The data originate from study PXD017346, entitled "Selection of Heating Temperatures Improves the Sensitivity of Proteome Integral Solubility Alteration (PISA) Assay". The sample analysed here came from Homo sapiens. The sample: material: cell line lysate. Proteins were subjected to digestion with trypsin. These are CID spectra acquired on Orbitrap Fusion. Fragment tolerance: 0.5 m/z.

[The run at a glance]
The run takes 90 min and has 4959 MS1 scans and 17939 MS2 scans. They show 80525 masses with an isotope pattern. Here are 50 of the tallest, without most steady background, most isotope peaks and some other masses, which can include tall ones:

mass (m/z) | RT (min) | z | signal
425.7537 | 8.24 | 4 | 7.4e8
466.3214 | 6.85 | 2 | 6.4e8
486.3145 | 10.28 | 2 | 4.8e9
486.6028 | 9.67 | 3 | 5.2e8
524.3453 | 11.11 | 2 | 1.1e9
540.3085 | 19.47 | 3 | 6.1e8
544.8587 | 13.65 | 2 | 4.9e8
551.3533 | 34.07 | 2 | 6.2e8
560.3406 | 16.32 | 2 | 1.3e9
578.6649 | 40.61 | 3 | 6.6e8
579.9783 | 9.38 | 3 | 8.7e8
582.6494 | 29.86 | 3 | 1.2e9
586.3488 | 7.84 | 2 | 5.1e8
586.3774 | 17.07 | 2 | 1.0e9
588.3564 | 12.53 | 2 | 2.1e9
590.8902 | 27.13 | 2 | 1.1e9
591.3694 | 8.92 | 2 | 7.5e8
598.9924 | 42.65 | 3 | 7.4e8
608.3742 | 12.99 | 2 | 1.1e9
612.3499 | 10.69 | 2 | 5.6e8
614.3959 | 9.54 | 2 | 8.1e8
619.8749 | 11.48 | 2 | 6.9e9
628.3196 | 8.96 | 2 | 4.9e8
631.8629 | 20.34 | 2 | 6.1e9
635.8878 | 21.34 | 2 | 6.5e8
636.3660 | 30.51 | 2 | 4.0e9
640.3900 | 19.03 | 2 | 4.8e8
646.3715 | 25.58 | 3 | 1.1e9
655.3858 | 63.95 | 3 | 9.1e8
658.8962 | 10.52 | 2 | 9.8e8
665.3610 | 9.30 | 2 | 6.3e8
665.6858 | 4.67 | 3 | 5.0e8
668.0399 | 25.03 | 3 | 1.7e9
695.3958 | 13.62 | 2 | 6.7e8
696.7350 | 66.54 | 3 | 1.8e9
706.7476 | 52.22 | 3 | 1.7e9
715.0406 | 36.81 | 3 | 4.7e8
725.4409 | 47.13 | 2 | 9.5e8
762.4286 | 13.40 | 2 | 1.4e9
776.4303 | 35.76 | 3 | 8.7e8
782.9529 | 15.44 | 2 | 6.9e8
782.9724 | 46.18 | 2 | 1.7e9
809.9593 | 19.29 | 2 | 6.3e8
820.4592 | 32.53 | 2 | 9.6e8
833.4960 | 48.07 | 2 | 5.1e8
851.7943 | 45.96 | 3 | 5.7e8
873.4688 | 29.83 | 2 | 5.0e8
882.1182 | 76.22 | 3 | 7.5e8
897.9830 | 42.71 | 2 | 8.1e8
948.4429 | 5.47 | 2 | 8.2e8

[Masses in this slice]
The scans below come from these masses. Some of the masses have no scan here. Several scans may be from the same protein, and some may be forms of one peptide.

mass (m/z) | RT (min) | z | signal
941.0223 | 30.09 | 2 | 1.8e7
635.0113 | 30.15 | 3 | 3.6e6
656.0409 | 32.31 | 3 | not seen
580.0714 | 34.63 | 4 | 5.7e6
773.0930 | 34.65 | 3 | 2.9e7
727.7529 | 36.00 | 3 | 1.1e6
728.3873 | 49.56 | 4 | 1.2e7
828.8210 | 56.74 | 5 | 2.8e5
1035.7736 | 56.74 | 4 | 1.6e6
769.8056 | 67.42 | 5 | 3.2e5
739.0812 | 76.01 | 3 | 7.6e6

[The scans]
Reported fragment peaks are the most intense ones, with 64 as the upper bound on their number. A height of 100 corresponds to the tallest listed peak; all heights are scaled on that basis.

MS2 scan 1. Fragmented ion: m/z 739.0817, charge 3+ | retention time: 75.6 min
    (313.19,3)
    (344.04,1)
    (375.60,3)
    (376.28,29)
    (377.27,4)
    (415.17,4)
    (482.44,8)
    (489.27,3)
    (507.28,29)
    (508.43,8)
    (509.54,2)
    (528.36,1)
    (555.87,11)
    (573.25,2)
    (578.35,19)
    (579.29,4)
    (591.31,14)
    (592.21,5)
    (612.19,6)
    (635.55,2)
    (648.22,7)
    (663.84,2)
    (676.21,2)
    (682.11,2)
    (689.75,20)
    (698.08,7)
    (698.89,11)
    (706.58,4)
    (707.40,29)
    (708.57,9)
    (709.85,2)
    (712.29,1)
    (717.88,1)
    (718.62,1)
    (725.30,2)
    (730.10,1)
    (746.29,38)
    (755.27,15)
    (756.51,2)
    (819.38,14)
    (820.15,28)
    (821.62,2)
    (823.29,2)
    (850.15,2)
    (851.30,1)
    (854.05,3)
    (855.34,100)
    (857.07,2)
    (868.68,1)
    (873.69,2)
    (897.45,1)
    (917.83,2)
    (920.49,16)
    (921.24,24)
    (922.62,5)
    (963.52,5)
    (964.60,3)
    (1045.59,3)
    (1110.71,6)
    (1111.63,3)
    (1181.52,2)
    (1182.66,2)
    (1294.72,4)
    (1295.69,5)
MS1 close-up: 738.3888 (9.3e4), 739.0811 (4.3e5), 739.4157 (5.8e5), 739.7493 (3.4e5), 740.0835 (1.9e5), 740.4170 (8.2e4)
Fragment assignments: {"376.28": "y1 +K[+229.1629]", "507.28": "y2 +M", "578.35": "y3 +A", "707.40": "y4 +E", "963.52": "b7", "1110.71": "b8 +F", "555.87": "b8 2+", "591.31": "b9 2+ +A", "1294.72": "b10 +I", "755.27": "b12 2+ +TI", "819.38": "b13 2+ +E", "855.34": "b14 2+ +A", "920.49": "b15 2+ +M", "489.27": "y2-H2O", "746.29": "b12-H2O 2+", "377.27": "y1 isotope", "508.43": "y2 isotope", "579.29": "y3 isotope", "708.57": "y4 isotope", "964.60": "b7 isotope", "1111.63": "b8 isotope"}
Likeliest peptide: [+229.1629]-TYMGPALFAITIEAMK[+229.1629], 0.99
Source protein: Importin subunit beta-1 (KPNB1, Q14974)

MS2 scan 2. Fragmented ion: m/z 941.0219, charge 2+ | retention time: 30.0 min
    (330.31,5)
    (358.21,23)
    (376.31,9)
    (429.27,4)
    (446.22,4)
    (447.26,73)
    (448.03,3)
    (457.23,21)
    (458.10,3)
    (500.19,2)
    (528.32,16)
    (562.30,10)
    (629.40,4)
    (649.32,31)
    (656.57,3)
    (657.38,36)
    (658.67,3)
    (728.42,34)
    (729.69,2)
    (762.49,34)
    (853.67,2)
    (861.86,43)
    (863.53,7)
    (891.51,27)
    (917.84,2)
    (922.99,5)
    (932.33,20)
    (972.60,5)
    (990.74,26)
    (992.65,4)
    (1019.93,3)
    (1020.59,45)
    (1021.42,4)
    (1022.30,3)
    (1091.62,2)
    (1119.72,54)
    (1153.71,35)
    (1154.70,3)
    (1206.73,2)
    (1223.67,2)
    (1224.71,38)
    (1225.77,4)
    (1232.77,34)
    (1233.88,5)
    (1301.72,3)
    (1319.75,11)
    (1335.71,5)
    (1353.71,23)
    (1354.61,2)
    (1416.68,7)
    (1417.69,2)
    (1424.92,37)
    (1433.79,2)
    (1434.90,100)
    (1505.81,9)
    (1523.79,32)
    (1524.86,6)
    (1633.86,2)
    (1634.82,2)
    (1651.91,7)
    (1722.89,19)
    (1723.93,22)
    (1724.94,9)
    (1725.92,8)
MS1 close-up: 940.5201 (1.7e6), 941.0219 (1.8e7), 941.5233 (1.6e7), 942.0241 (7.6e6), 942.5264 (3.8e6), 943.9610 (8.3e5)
Fragment assignments: {"376.31": "y1 +K[+229.1629]", "447.26": "y2 +A", "562.30": "y3 +D", "649.32": "y4 +S", "762.49": "y5 +L", "861.86": "y6 +V", "990.74": "y7 +E", "1153.71": "y8 +Y", "1224.71": "y9 +A", "1353.71": "y10 +E", "1424.92": "y11 +A", "1523.79": "y12 +V", "358.21": "b1 +[+229.1629]-Q", "457.23": "b2 +V", "528.32": "b3 +A", "657.38": "b4 +E", "728.42": "b5 +A", "891.51": "b6 +Y", "1020.59": "b7 +E", "1119.72": "b8 +V", "1232.77": "b9 +L", "1319.75": "b10 +S", "1434.90": "b11 +D", "1505.81": "b12 +A", "972.60": "y7-H2O", "1206.73": "y9-H2O", "1335.71": "y10-H2O", "1301.72": "b10-H2O", "1416.68": "b11-H2O", "330.31": "a1", "500.19": "a3", "629.40": "a4", "863.53": "a6", "992.65": "a7", "1091.62": "a8", "932.33": "prec-H2O 2+", "458.10": "b2 isotope", "1021.42": "b7 isotope", "1154.70": "y8 isotope", "1225.77": "y9 isotope", "1233.88": "b9 isotope", "1354.61": "y10 isotope", "1524.86": "y12 isotope"}
Likeliest peptide: [+229.1629]-QVAEAYEVLSDAK[+229.1629], 0.99
Source protein: DnaJ homolog subfamily B member 6 (DNAJB6, O75190) (or a close relative)

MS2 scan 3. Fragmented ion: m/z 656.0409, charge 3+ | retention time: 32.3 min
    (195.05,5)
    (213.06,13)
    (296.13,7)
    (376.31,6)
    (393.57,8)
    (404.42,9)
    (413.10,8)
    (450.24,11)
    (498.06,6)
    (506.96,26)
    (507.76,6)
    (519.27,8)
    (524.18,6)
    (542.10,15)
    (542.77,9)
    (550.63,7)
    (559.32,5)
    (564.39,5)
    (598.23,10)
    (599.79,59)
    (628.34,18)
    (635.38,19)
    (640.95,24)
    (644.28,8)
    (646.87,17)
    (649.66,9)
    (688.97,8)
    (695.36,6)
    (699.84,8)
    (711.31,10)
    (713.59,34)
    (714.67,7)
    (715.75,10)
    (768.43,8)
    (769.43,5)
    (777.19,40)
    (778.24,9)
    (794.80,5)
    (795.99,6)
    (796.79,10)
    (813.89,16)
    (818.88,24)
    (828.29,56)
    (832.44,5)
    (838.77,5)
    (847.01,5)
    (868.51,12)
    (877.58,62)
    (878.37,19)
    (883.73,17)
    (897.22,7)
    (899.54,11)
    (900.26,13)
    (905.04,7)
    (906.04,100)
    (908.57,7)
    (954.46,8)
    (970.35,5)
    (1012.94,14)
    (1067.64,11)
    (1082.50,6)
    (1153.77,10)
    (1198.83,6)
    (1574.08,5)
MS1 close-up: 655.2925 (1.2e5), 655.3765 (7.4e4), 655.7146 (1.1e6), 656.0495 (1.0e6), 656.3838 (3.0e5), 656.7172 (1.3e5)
Fragment assignments: {"213.06": "y2 +GH", "413.10": "y4 +TV", "711.31": "y7 +GIQ", "883.73": "y9 +DG", "954.46": "y10 +A", "1067.64": "y11 +I", "688.97": "y14 2+ +VPI", "899.54": "b6", "450.24": "b6 2+", "1012.94": "b7 +I", "506.96": "b7 2+", "542.77": "b8 2+ +A", "1198.83": "b9 +D", "599.79": "b9 2+", "628.34": "b10 2+ +G", "713.59": "b12 2+ +GI", "777.19": "b13 2+ +Q", "828.29": "b14 2+ +T", "877.58": "b15 2+ +V", "906.04": "b16 2+ +G", "195.05": "y2-H2O", "868.51": "b15-H2O 2+", "897.22": "b16-H2O 2+"}
Likeliest peptide: [+229.1629]-RFGVPIIADGGIQTVGH, 0.99
Source protein: Inosine-5'-monophosphate dehydrogenase 1 (IMPDH1, P20839)

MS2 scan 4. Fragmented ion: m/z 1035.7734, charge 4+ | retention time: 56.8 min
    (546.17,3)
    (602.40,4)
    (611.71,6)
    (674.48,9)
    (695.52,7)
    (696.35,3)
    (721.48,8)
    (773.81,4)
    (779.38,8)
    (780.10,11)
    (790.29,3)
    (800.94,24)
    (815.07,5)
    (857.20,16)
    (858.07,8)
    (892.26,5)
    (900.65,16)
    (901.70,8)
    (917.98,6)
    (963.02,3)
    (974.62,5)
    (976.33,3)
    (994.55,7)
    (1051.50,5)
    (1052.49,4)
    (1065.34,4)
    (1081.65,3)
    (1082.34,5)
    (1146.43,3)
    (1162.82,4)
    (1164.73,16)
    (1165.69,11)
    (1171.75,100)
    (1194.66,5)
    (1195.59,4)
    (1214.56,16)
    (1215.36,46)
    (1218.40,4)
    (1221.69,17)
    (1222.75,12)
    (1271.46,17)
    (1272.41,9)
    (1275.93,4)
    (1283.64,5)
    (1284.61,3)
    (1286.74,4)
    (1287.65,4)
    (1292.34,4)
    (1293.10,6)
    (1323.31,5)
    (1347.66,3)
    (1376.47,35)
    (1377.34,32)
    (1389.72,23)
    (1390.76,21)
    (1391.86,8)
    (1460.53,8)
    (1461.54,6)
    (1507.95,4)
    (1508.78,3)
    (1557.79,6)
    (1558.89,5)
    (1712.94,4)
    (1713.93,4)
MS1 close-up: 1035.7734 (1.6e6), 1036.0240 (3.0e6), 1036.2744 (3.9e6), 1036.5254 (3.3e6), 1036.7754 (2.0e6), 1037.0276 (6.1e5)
Fragment assignments: {"674.48": "y6", "1146.43": "y10", "1347.66": "y13 +GSG", "1557.79": "y15 +PI", "779.38": "y15 2+", "815.07": "y16 2+ +A", "1065.34": "y22 2+", "1214.56": "y25 2+ +SPD", "1271.46": "y26 2+ +L", "1376.47": "y28 2+ +PL", "721.48": "b5", "994.55": "b7 +SW", "1051.50": "b8 +G", "1164.73": "b9 +L", "1221.69": "b10 +G", "1389.72": "b12 +PA", "1712.94": "b15 +PLL", "857.20": "b15 2+", "900.65": "b16 2+ +S", "1292.34": "b25 2+", "1052.49": "b8 isotope", "1165.69": "b9 isotope", "1222.75": "b10 isotope", "1390.76": "b12 isotope", "1558.89": "y15 isotope", "1713.93": "b15 isotope"}
Likeliest peptide: [+229.1629]-TLGGYSWGLGPAPLLSPDPSSASAAPIGSGEDEVQQTAAR, 0.90
Source protein: Transmembrane protein 161A (TMEM161A, Q9NX61)

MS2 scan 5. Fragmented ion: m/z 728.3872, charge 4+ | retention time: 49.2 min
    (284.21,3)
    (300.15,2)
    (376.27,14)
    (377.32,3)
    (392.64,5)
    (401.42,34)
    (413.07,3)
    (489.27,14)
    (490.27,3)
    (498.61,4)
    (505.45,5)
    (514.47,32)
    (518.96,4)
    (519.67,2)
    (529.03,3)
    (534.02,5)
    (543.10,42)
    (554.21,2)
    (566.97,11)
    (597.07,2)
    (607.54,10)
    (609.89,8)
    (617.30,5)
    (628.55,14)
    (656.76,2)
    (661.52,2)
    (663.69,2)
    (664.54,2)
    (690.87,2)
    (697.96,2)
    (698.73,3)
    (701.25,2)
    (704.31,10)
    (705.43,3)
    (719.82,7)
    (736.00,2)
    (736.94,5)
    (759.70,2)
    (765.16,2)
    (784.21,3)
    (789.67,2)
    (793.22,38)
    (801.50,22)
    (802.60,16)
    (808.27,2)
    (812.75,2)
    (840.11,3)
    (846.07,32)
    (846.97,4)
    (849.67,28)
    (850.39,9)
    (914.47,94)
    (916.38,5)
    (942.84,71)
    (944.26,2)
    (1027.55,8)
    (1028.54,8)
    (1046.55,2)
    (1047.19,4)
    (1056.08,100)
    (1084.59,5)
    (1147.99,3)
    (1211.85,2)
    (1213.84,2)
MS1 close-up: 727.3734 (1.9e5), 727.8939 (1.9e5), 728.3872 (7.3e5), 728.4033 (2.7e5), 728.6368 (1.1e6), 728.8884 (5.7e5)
Fragment assignments: {"376.27": "y1 +K[+229.1629]", "489.27": "y2 +L", "617.30": "y3 +Q", "704.31": "y4 +S", "801.50": "y5 +P", "401.42": "y5 2+", "1027.55": "y7 +PE", "514.47": "y7 2+", "1084.59": "y8 +G", "543.10": "y8 2+", "607.54": "y9 2+ +E", "793.22": "b12 2+", "849.67": "b13 2+ +L", "942.84": "b15 2+ +EG", "377.32": "y1 isotope", "490.27": "y2 isotope", "705.43": "y4 isotope"}
Likeliest peptide: [+229.1629]-YRDAAVMAFGC[+57.0215]ILEGPEPSQLK[+229.1629], 0.99
Source protein: Importin subunit beta-1 (KPNB1, Q14974)

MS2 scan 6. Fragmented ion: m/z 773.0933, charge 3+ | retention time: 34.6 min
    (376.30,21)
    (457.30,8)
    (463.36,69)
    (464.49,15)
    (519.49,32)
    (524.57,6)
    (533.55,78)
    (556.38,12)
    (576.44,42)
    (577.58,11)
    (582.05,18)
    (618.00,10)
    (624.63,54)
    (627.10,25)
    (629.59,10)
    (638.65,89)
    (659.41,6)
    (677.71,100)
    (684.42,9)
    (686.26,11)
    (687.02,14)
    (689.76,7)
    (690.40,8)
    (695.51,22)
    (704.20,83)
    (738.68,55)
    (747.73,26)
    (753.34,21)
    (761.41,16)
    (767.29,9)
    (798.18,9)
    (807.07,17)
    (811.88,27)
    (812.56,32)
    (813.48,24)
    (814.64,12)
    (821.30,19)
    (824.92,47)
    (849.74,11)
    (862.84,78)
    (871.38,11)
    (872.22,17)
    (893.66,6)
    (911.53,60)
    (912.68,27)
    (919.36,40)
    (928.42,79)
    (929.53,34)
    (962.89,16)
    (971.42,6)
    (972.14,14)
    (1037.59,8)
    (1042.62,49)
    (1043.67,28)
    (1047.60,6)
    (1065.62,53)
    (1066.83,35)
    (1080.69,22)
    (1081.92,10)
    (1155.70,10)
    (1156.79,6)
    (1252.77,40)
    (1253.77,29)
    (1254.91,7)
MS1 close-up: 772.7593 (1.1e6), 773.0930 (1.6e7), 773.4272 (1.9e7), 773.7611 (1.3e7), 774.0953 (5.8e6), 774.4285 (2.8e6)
Fragment assignments: {"376.30": "y1 +K[+229.1629]", "463.36": "y2 +S", "576.44": "y3 +I", "911.53": "y6 +SFT", "1042.62": "y7 +M", "1155.70": "y8 +I", "1252.77": "y9 +P", "627.10": "y9 2+", "753.34": "y11 2+ +DH", "457.30": "b2 +[+229.1629]-NI", "556.38": "b3 +V", "684.42": "b4 +Q", "1065.62": "b7 +EDH", "533.55": "b7 2+", "582.05": "b8 2+ +P", "638.65": "b9 2+ +I", "704.20": "b10 2+ +M", "747.73": "b11 2+ +S", "821.30": "b12 2+ +F", "871.38": "b13 2+ +T", "971.42": "b15 2+ +IS", "659.41": "y4-H2O", "893.66": "y6-H2O", "618.00": "y9-H2O 2+", "1047.60": "b7-H2O", "629.59": "b9-H2O 2+", "1037.59": "a7", "928.42": "b14 2+ or b6", "767.29": "prec-H2O 3+", "464.49": "y2 isotope", "577.58": "y3 isotope", "912.68": "y6 isotope", "1043.67": "y7 isotope", "1156.79": "y8 isotope", "1253.77": "y9 isotope"}
Likeliest peptide: [+229.1629]-NIVQEDHPIMSFTISK[+229.1629], 0.99
Source protein: WD repeat-containing protein 26 (WDR26, Q9H7D7)

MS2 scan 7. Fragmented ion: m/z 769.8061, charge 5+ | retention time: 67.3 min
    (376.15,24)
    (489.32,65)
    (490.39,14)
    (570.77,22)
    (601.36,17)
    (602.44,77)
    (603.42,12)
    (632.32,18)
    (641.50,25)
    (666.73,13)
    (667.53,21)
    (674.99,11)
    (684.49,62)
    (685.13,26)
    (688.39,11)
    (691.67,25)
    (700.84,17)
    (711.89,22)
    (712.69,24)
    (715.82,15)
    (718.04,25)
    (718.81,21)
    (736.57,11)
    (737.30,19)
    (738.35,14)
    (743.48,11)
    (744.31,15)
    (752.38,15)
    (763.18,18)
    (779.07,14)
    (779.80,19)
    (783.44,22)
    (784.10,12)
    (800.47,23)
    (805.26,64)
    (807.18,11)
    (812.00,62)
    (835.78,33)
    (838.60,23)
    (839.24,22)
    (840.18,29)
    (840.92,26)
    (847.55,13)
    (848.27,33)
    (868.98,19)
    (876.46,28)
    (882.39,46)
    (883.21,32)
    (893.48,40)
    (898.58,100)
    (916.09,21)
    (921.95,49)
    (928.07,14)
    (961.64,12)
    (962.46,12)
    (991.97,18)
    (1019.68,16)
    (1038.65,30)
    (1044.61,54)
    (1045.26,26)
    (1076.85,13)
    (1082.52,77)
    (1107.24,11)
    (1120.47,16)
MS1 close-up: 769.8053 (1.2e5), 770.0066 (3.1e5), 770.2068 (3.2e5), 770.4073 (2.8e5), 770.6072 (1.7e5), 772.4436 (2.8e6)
Fragment assignments: {"376.15": "y1 +K[+229.1629]", "489.32": "y2 +L", "602.44": "y3 +I", "812.00": "y19 3+", "882.39": "y21 3+ +PN", "876.46": "b6", "601.36": "b9 2+ +GMH", "835.78": "b13 2+", "961.64": "b15 2+ +DH", "684.49": "b16 3+ +E", "490.39": "y2 isotope", "603.42": "y3 isotope"}
Likeliest peptide: [+229.1629]-FVSAIEGMHPNQEDHETFVDINPLTGIILK[+229.1629] + a sodium ion in place of a proton (+21.982 Da) (site open), 0.90
Source protein: Lysosome membrane protein 2 (SCARB2, Q14108)

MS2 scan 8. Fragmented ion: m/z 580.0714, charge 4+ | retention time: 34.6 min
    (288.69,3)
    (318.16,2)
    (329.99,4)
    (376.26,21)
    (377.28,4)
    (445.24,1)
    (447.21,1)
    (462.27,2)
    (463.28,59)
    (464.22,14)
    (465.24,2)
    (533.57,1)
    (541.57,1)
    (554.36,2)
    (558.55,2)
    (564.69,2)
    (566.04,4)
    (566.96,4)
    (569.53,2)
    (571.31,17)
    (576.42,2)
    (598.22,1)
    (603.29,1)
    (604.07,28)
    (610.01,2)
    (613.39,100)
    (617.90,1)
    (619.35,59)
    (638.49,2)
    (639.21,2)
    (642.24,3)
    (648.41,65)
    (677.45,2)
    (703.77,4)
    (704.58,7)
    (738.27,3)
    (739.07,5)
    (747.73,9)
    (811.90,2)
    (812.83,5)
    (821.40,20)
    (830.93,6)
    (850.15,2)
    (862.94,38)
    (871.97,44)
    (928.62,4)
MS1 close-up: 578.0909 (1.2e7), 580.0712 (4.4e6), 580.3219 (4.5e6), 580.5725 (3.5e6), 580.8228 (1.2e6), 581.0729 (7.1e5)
The same neutral mass as scan 6, at another charge and at about the same time. Shared peaks include that scan's b9 2+, b10 2+, b11 2+, b12 2+, y1, y2 and y3.
Fragment assignments: {"376.26": "y1 +K[+229.1629]", "463.28": "y2 +S", "576.42": "y3 +I", "288.69": "y3 2+", "928.62": "b6", "638.49": "b9 2+ +HPI", "703.77": "b10 2+ +M", "747.73": "b11 2+ +S", "821.40": "b12 2+ +F", "811.90": "b12-H2O 2+", "377.28": "y1 isotope", "464.22": "y2 isotope"}
Likeliest peptide: [+229.1629]-NIVQEDHPIMSFTISK[+229.1629], 0.99
Source protein: WD repeat-containing protein 26 (WDR26, Q9H7D7)

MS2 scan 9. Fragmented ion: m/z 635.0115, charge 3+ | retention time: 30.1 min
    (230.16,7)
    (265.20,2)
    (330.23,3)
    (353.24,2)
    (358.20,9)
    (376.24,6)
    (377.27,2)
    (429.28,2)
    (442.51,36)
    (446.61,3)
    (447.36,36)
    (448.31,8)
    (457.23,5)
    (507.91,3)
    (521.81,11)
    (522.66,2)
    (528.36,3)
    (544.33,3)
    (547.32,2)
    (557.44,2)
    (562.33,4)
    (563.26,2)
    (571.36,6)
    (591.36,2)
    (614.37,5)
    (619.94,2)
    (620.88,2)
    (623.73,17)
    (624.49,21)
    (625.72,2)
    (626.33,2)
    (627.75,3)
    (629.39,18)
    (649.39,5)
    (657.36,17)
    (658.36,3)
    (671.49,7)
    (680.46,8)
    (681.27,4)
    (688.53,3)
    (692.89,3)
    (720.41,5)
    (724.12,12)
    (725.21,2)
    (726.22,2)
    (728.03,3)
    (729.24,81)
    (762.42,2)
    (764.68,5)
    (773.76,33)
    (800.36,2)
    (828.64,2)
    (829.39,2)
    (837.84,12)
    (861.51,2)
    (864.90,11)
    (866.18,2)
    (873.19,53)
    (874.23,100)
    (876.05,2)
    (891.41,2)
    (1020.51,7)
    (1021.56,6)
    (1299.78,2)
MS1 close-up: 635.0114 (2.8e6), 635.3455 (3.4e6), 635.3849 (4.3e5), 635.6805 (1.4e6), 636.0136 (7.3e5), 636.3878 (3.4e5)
Compared with scan 2, this peptide measures about 21.98 Da heavier. Recurring here: that scan's b4, b6, y1, y2, y3, y4, y5 and y6.
Fragment assignments: {"376.24": "y1 +K[+229.1629]", "447.36": "y2 +A", "562.33": "y3 +D", "649.39": "y4 +S", "762.42": "y5 +L", "861.51": "y6 +V", "623.73": "y9 2+ +AYE[+21.9819]", "688.53": "y10 2+ +E", "724.12": "y11 2+ +A", "773.76": "y12 2+ +V", "358.20": "b1 +[+229.1629]-Q", "457.23": "b2 +V", "528.36": "b3 +A", "657.36": "b4 +E", "891.41": "b6 +AY", "521.81": "b7 2+ +E[+21.9819]", "571.36": "b8 2+ +V", "627.75": "b9 2+ +L", "671.49": "b10 2+ +S", "729.24": "b11 2+ +D", "544.33": "y3-H2O", "330.23": "a1", "377.27": "y1 isotope", "448.31": "y2 isotope", "658.36": "b4 isotope"}
Likeliest peptide: [+229.1629]-QVAEAYEVLSDAK[+229.1629] and a sodium ion in place of a proton (+21.982 Da), position not fixed by the fragments, 0.90
Source protein: DnaJ homolog subfamily B member 6 (DNAJB6, O75190) (or a close relative)

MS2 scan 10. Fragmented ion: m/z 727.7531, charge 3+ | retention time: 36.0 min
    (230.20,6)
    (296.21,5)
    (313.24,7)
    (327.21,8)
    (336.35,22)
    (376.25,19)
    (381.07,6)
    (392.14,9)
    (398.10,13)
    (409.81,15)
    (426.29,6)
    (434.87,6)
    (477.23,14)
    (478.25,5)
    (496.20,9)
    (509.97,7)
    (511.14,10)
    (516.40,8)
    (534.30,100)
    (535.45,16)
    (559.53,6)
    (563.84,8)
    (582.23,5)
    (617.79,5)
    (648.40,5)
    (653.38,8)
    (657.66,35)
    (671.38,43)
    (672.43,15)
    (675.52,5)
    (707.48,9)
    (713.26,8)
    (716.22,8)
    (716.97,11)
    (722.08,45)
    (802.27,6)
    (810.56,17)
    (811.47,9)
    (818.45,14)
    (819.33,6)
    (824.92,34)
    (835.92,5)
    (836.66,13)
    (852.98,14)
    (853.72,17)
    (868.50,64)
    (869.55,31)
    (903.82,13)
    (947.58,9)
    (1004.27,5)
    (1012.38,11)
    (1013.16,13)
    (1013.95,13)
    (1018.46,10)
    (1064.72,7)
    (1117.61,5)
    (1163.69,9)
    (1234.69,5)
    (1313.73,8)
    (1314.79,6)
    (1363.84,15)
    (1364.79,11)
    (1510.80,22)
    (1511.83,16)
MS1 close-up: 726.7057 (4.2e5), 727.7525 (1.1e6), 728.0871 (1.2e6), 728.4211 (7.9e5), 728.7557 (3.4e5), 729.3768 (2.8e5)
Fragment assignments: {"376.25": "y1 +K[+229.1629]", "947.58": "y6", "582.23": "y8 2+ +SQ", "1234.69": "b9", "653.38": "b10 2+ +A", "903.82": "b14 2+", "426.29": "b2-H2O"}
Likeliest peptide: [+229.1629]-DVIYDIASQAHLHLK[+229.1629], 0.90
Source protein: NADH dehydrogenase (ubiquinone) complex I, assembly factor 6 (NDUFAF6, Q330K2)

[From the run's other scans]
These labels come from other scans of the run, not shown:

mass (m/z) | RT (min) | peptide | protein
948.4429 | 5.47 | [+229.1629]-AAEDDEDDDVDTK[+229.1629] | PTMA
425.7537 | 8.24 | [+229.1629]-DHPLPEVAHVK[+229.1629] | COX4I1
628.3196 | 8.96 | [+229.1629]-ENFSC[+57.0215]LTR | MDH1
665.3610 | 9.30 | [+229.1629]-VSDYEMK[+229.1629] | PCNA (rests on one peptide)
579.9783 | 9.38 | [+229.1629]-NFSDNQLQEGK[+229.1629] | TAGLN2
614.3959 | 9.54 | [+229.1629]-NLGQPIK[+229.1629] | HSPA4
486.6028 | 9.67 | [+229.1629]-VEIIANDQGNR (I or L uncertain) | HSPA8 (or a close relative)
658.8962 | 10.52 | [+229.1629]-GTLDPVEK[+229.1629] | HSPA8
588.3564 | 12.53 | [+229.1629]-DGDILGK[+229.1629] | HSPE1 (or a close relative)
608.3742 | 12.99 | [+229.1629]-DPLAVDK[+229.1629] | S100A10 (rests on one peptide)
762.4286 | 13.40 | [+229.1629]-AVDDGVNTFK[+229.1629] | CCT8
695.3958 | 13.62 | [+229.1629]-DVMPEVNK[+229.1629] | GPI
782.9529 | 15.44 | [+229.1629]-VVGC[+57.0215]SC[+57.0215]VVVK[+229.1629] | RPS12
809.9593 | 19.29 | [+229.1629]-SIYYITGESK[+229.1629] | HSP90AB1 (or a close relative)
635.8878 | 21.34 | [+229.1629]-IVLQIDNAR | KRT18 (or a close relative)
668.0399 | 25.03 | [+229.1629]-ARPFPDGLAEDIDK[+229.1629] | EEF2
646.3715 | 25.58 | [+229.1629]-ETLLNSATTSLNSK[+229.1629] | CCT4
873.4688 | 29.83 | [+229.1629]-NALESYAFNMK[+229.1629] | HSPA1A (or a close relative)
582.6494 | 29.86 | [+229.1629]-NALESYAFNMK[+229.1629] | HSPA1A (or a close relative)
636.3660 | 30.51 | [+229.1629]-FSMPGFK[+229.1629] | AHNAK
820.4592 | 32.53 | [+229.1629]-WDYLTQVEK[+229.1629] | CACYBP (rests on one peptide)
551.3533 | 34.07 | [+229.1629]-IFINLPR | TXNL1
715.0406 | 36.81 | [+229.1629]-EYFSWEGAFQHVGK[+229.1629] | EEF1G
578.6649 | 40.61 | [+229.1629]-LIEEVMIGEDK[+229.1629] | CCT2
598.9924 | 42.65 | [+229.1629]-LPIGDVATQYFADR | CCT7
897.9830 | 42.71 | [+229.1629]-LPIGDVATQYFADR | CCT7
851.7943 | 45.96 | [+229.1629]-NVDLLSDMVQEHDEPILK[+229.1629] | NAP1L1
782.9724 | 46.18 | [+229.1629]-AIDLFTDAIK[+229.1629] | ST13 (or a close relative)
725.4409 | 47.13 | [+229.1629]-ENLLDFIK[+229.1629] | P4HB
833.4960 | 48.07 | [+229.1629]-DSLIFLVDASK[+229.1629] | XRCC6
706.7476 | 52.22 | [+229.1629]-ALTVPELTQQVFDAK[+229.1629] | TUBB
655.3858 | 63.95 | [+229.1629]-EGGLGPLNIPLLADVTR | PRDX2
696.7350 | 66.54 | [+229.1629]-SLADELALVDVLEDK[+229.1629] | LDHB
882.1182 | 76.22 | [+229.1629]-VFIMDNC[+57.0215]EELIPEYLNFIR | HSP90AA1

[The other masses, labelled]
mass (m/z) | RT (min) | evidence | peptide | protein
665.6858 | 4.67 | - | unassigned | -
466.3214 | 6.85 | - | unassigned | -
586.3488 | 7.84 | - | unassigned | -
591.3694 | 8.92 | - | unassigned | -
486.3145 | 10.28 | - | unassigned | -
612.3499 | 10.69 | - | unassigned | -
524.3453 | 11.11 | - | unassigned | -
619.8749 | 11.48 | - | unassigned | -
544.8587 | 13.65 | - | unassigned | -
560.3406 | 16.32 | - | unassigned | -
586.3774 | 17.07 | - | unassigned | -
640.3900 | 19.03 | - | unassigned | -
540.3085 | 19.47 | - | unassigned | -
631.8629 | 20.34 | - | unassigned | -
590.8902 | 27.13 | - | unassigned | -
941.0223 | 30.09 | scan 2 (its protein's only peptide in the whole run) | [+229.1629]-QVAEAYEVLSDAK[+229.1629] | DNAJB6 (or a close relative) (rests on one peptide)
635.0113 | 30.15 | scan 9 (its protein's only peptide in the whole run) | [+229.1629]-QVAEAYEVLSDAK[+229.1629] with a sodium ion in place of a proton (+21.982 Da); the site is not settled | DNAJB6 (or a close relative) (rests on one peptide)
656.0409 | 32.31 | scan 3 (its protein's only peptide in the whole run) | [+229.1629]-RFGVPIIADGGIQTVGH | IMPDH1 (rests on one peptide)
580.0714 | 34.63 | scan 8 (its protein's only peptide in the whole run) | [+229.1629]-NIVQEDHPIMSFTISK[+229.1629] | WDR26 (rests on one peptide)
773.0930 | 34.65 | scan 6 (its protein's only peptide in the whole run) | [+229.1629]-NIVQEDHPIMSFTISK[+229.1629] | WDR26 (rests on one peptide)
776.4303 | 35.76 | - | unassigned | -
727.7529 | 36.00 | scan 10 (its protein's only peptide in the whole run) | [+229.1629]-DVIYDIASQAHLHLK[+229.1629] | NDUFAF6 (rests on one peptide)
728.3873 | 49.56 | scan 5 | [+229.1629]-YRDAAVMAFGC[+57.0215]ILEGPEPSQLK[+229.1629] | KPNB1
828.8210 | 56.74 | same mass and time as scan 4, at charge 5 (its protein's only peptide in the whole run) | [+229.1629]-TLGGYSWGLGPAPLLSPDPSSASAAPIGSGEDEVQQTAAR | TMEM161A (rests on one peptide)
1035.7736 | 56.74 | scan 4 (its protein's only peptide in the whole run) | [+229.1629]-TLGGYSWGLGPAPLLSPDPSSASAAPIGSGEDEVQQTAAR | TMEM161A (rests on one peptide)
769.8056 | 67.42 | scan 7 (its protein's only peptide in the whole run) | [+229.1629]-FVSAIEGMHPNQEDHETFVDINPLTGIILK[+229.1629] + a sodium ion in place of a proton (+21.982 Da) (site open) | SCARB2 (rests on one peptide)
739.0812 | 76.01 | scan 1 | [+229.1629]-TYMGPALFAITIEAMK[+229.1629] | KPNB1

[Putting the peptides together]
- Scans 1 and 5: 2 peptides of Importin subunit beta-1 (KPNB1, Q14974). These scans cover residues 254-269 and 382-403 of its 876 residues.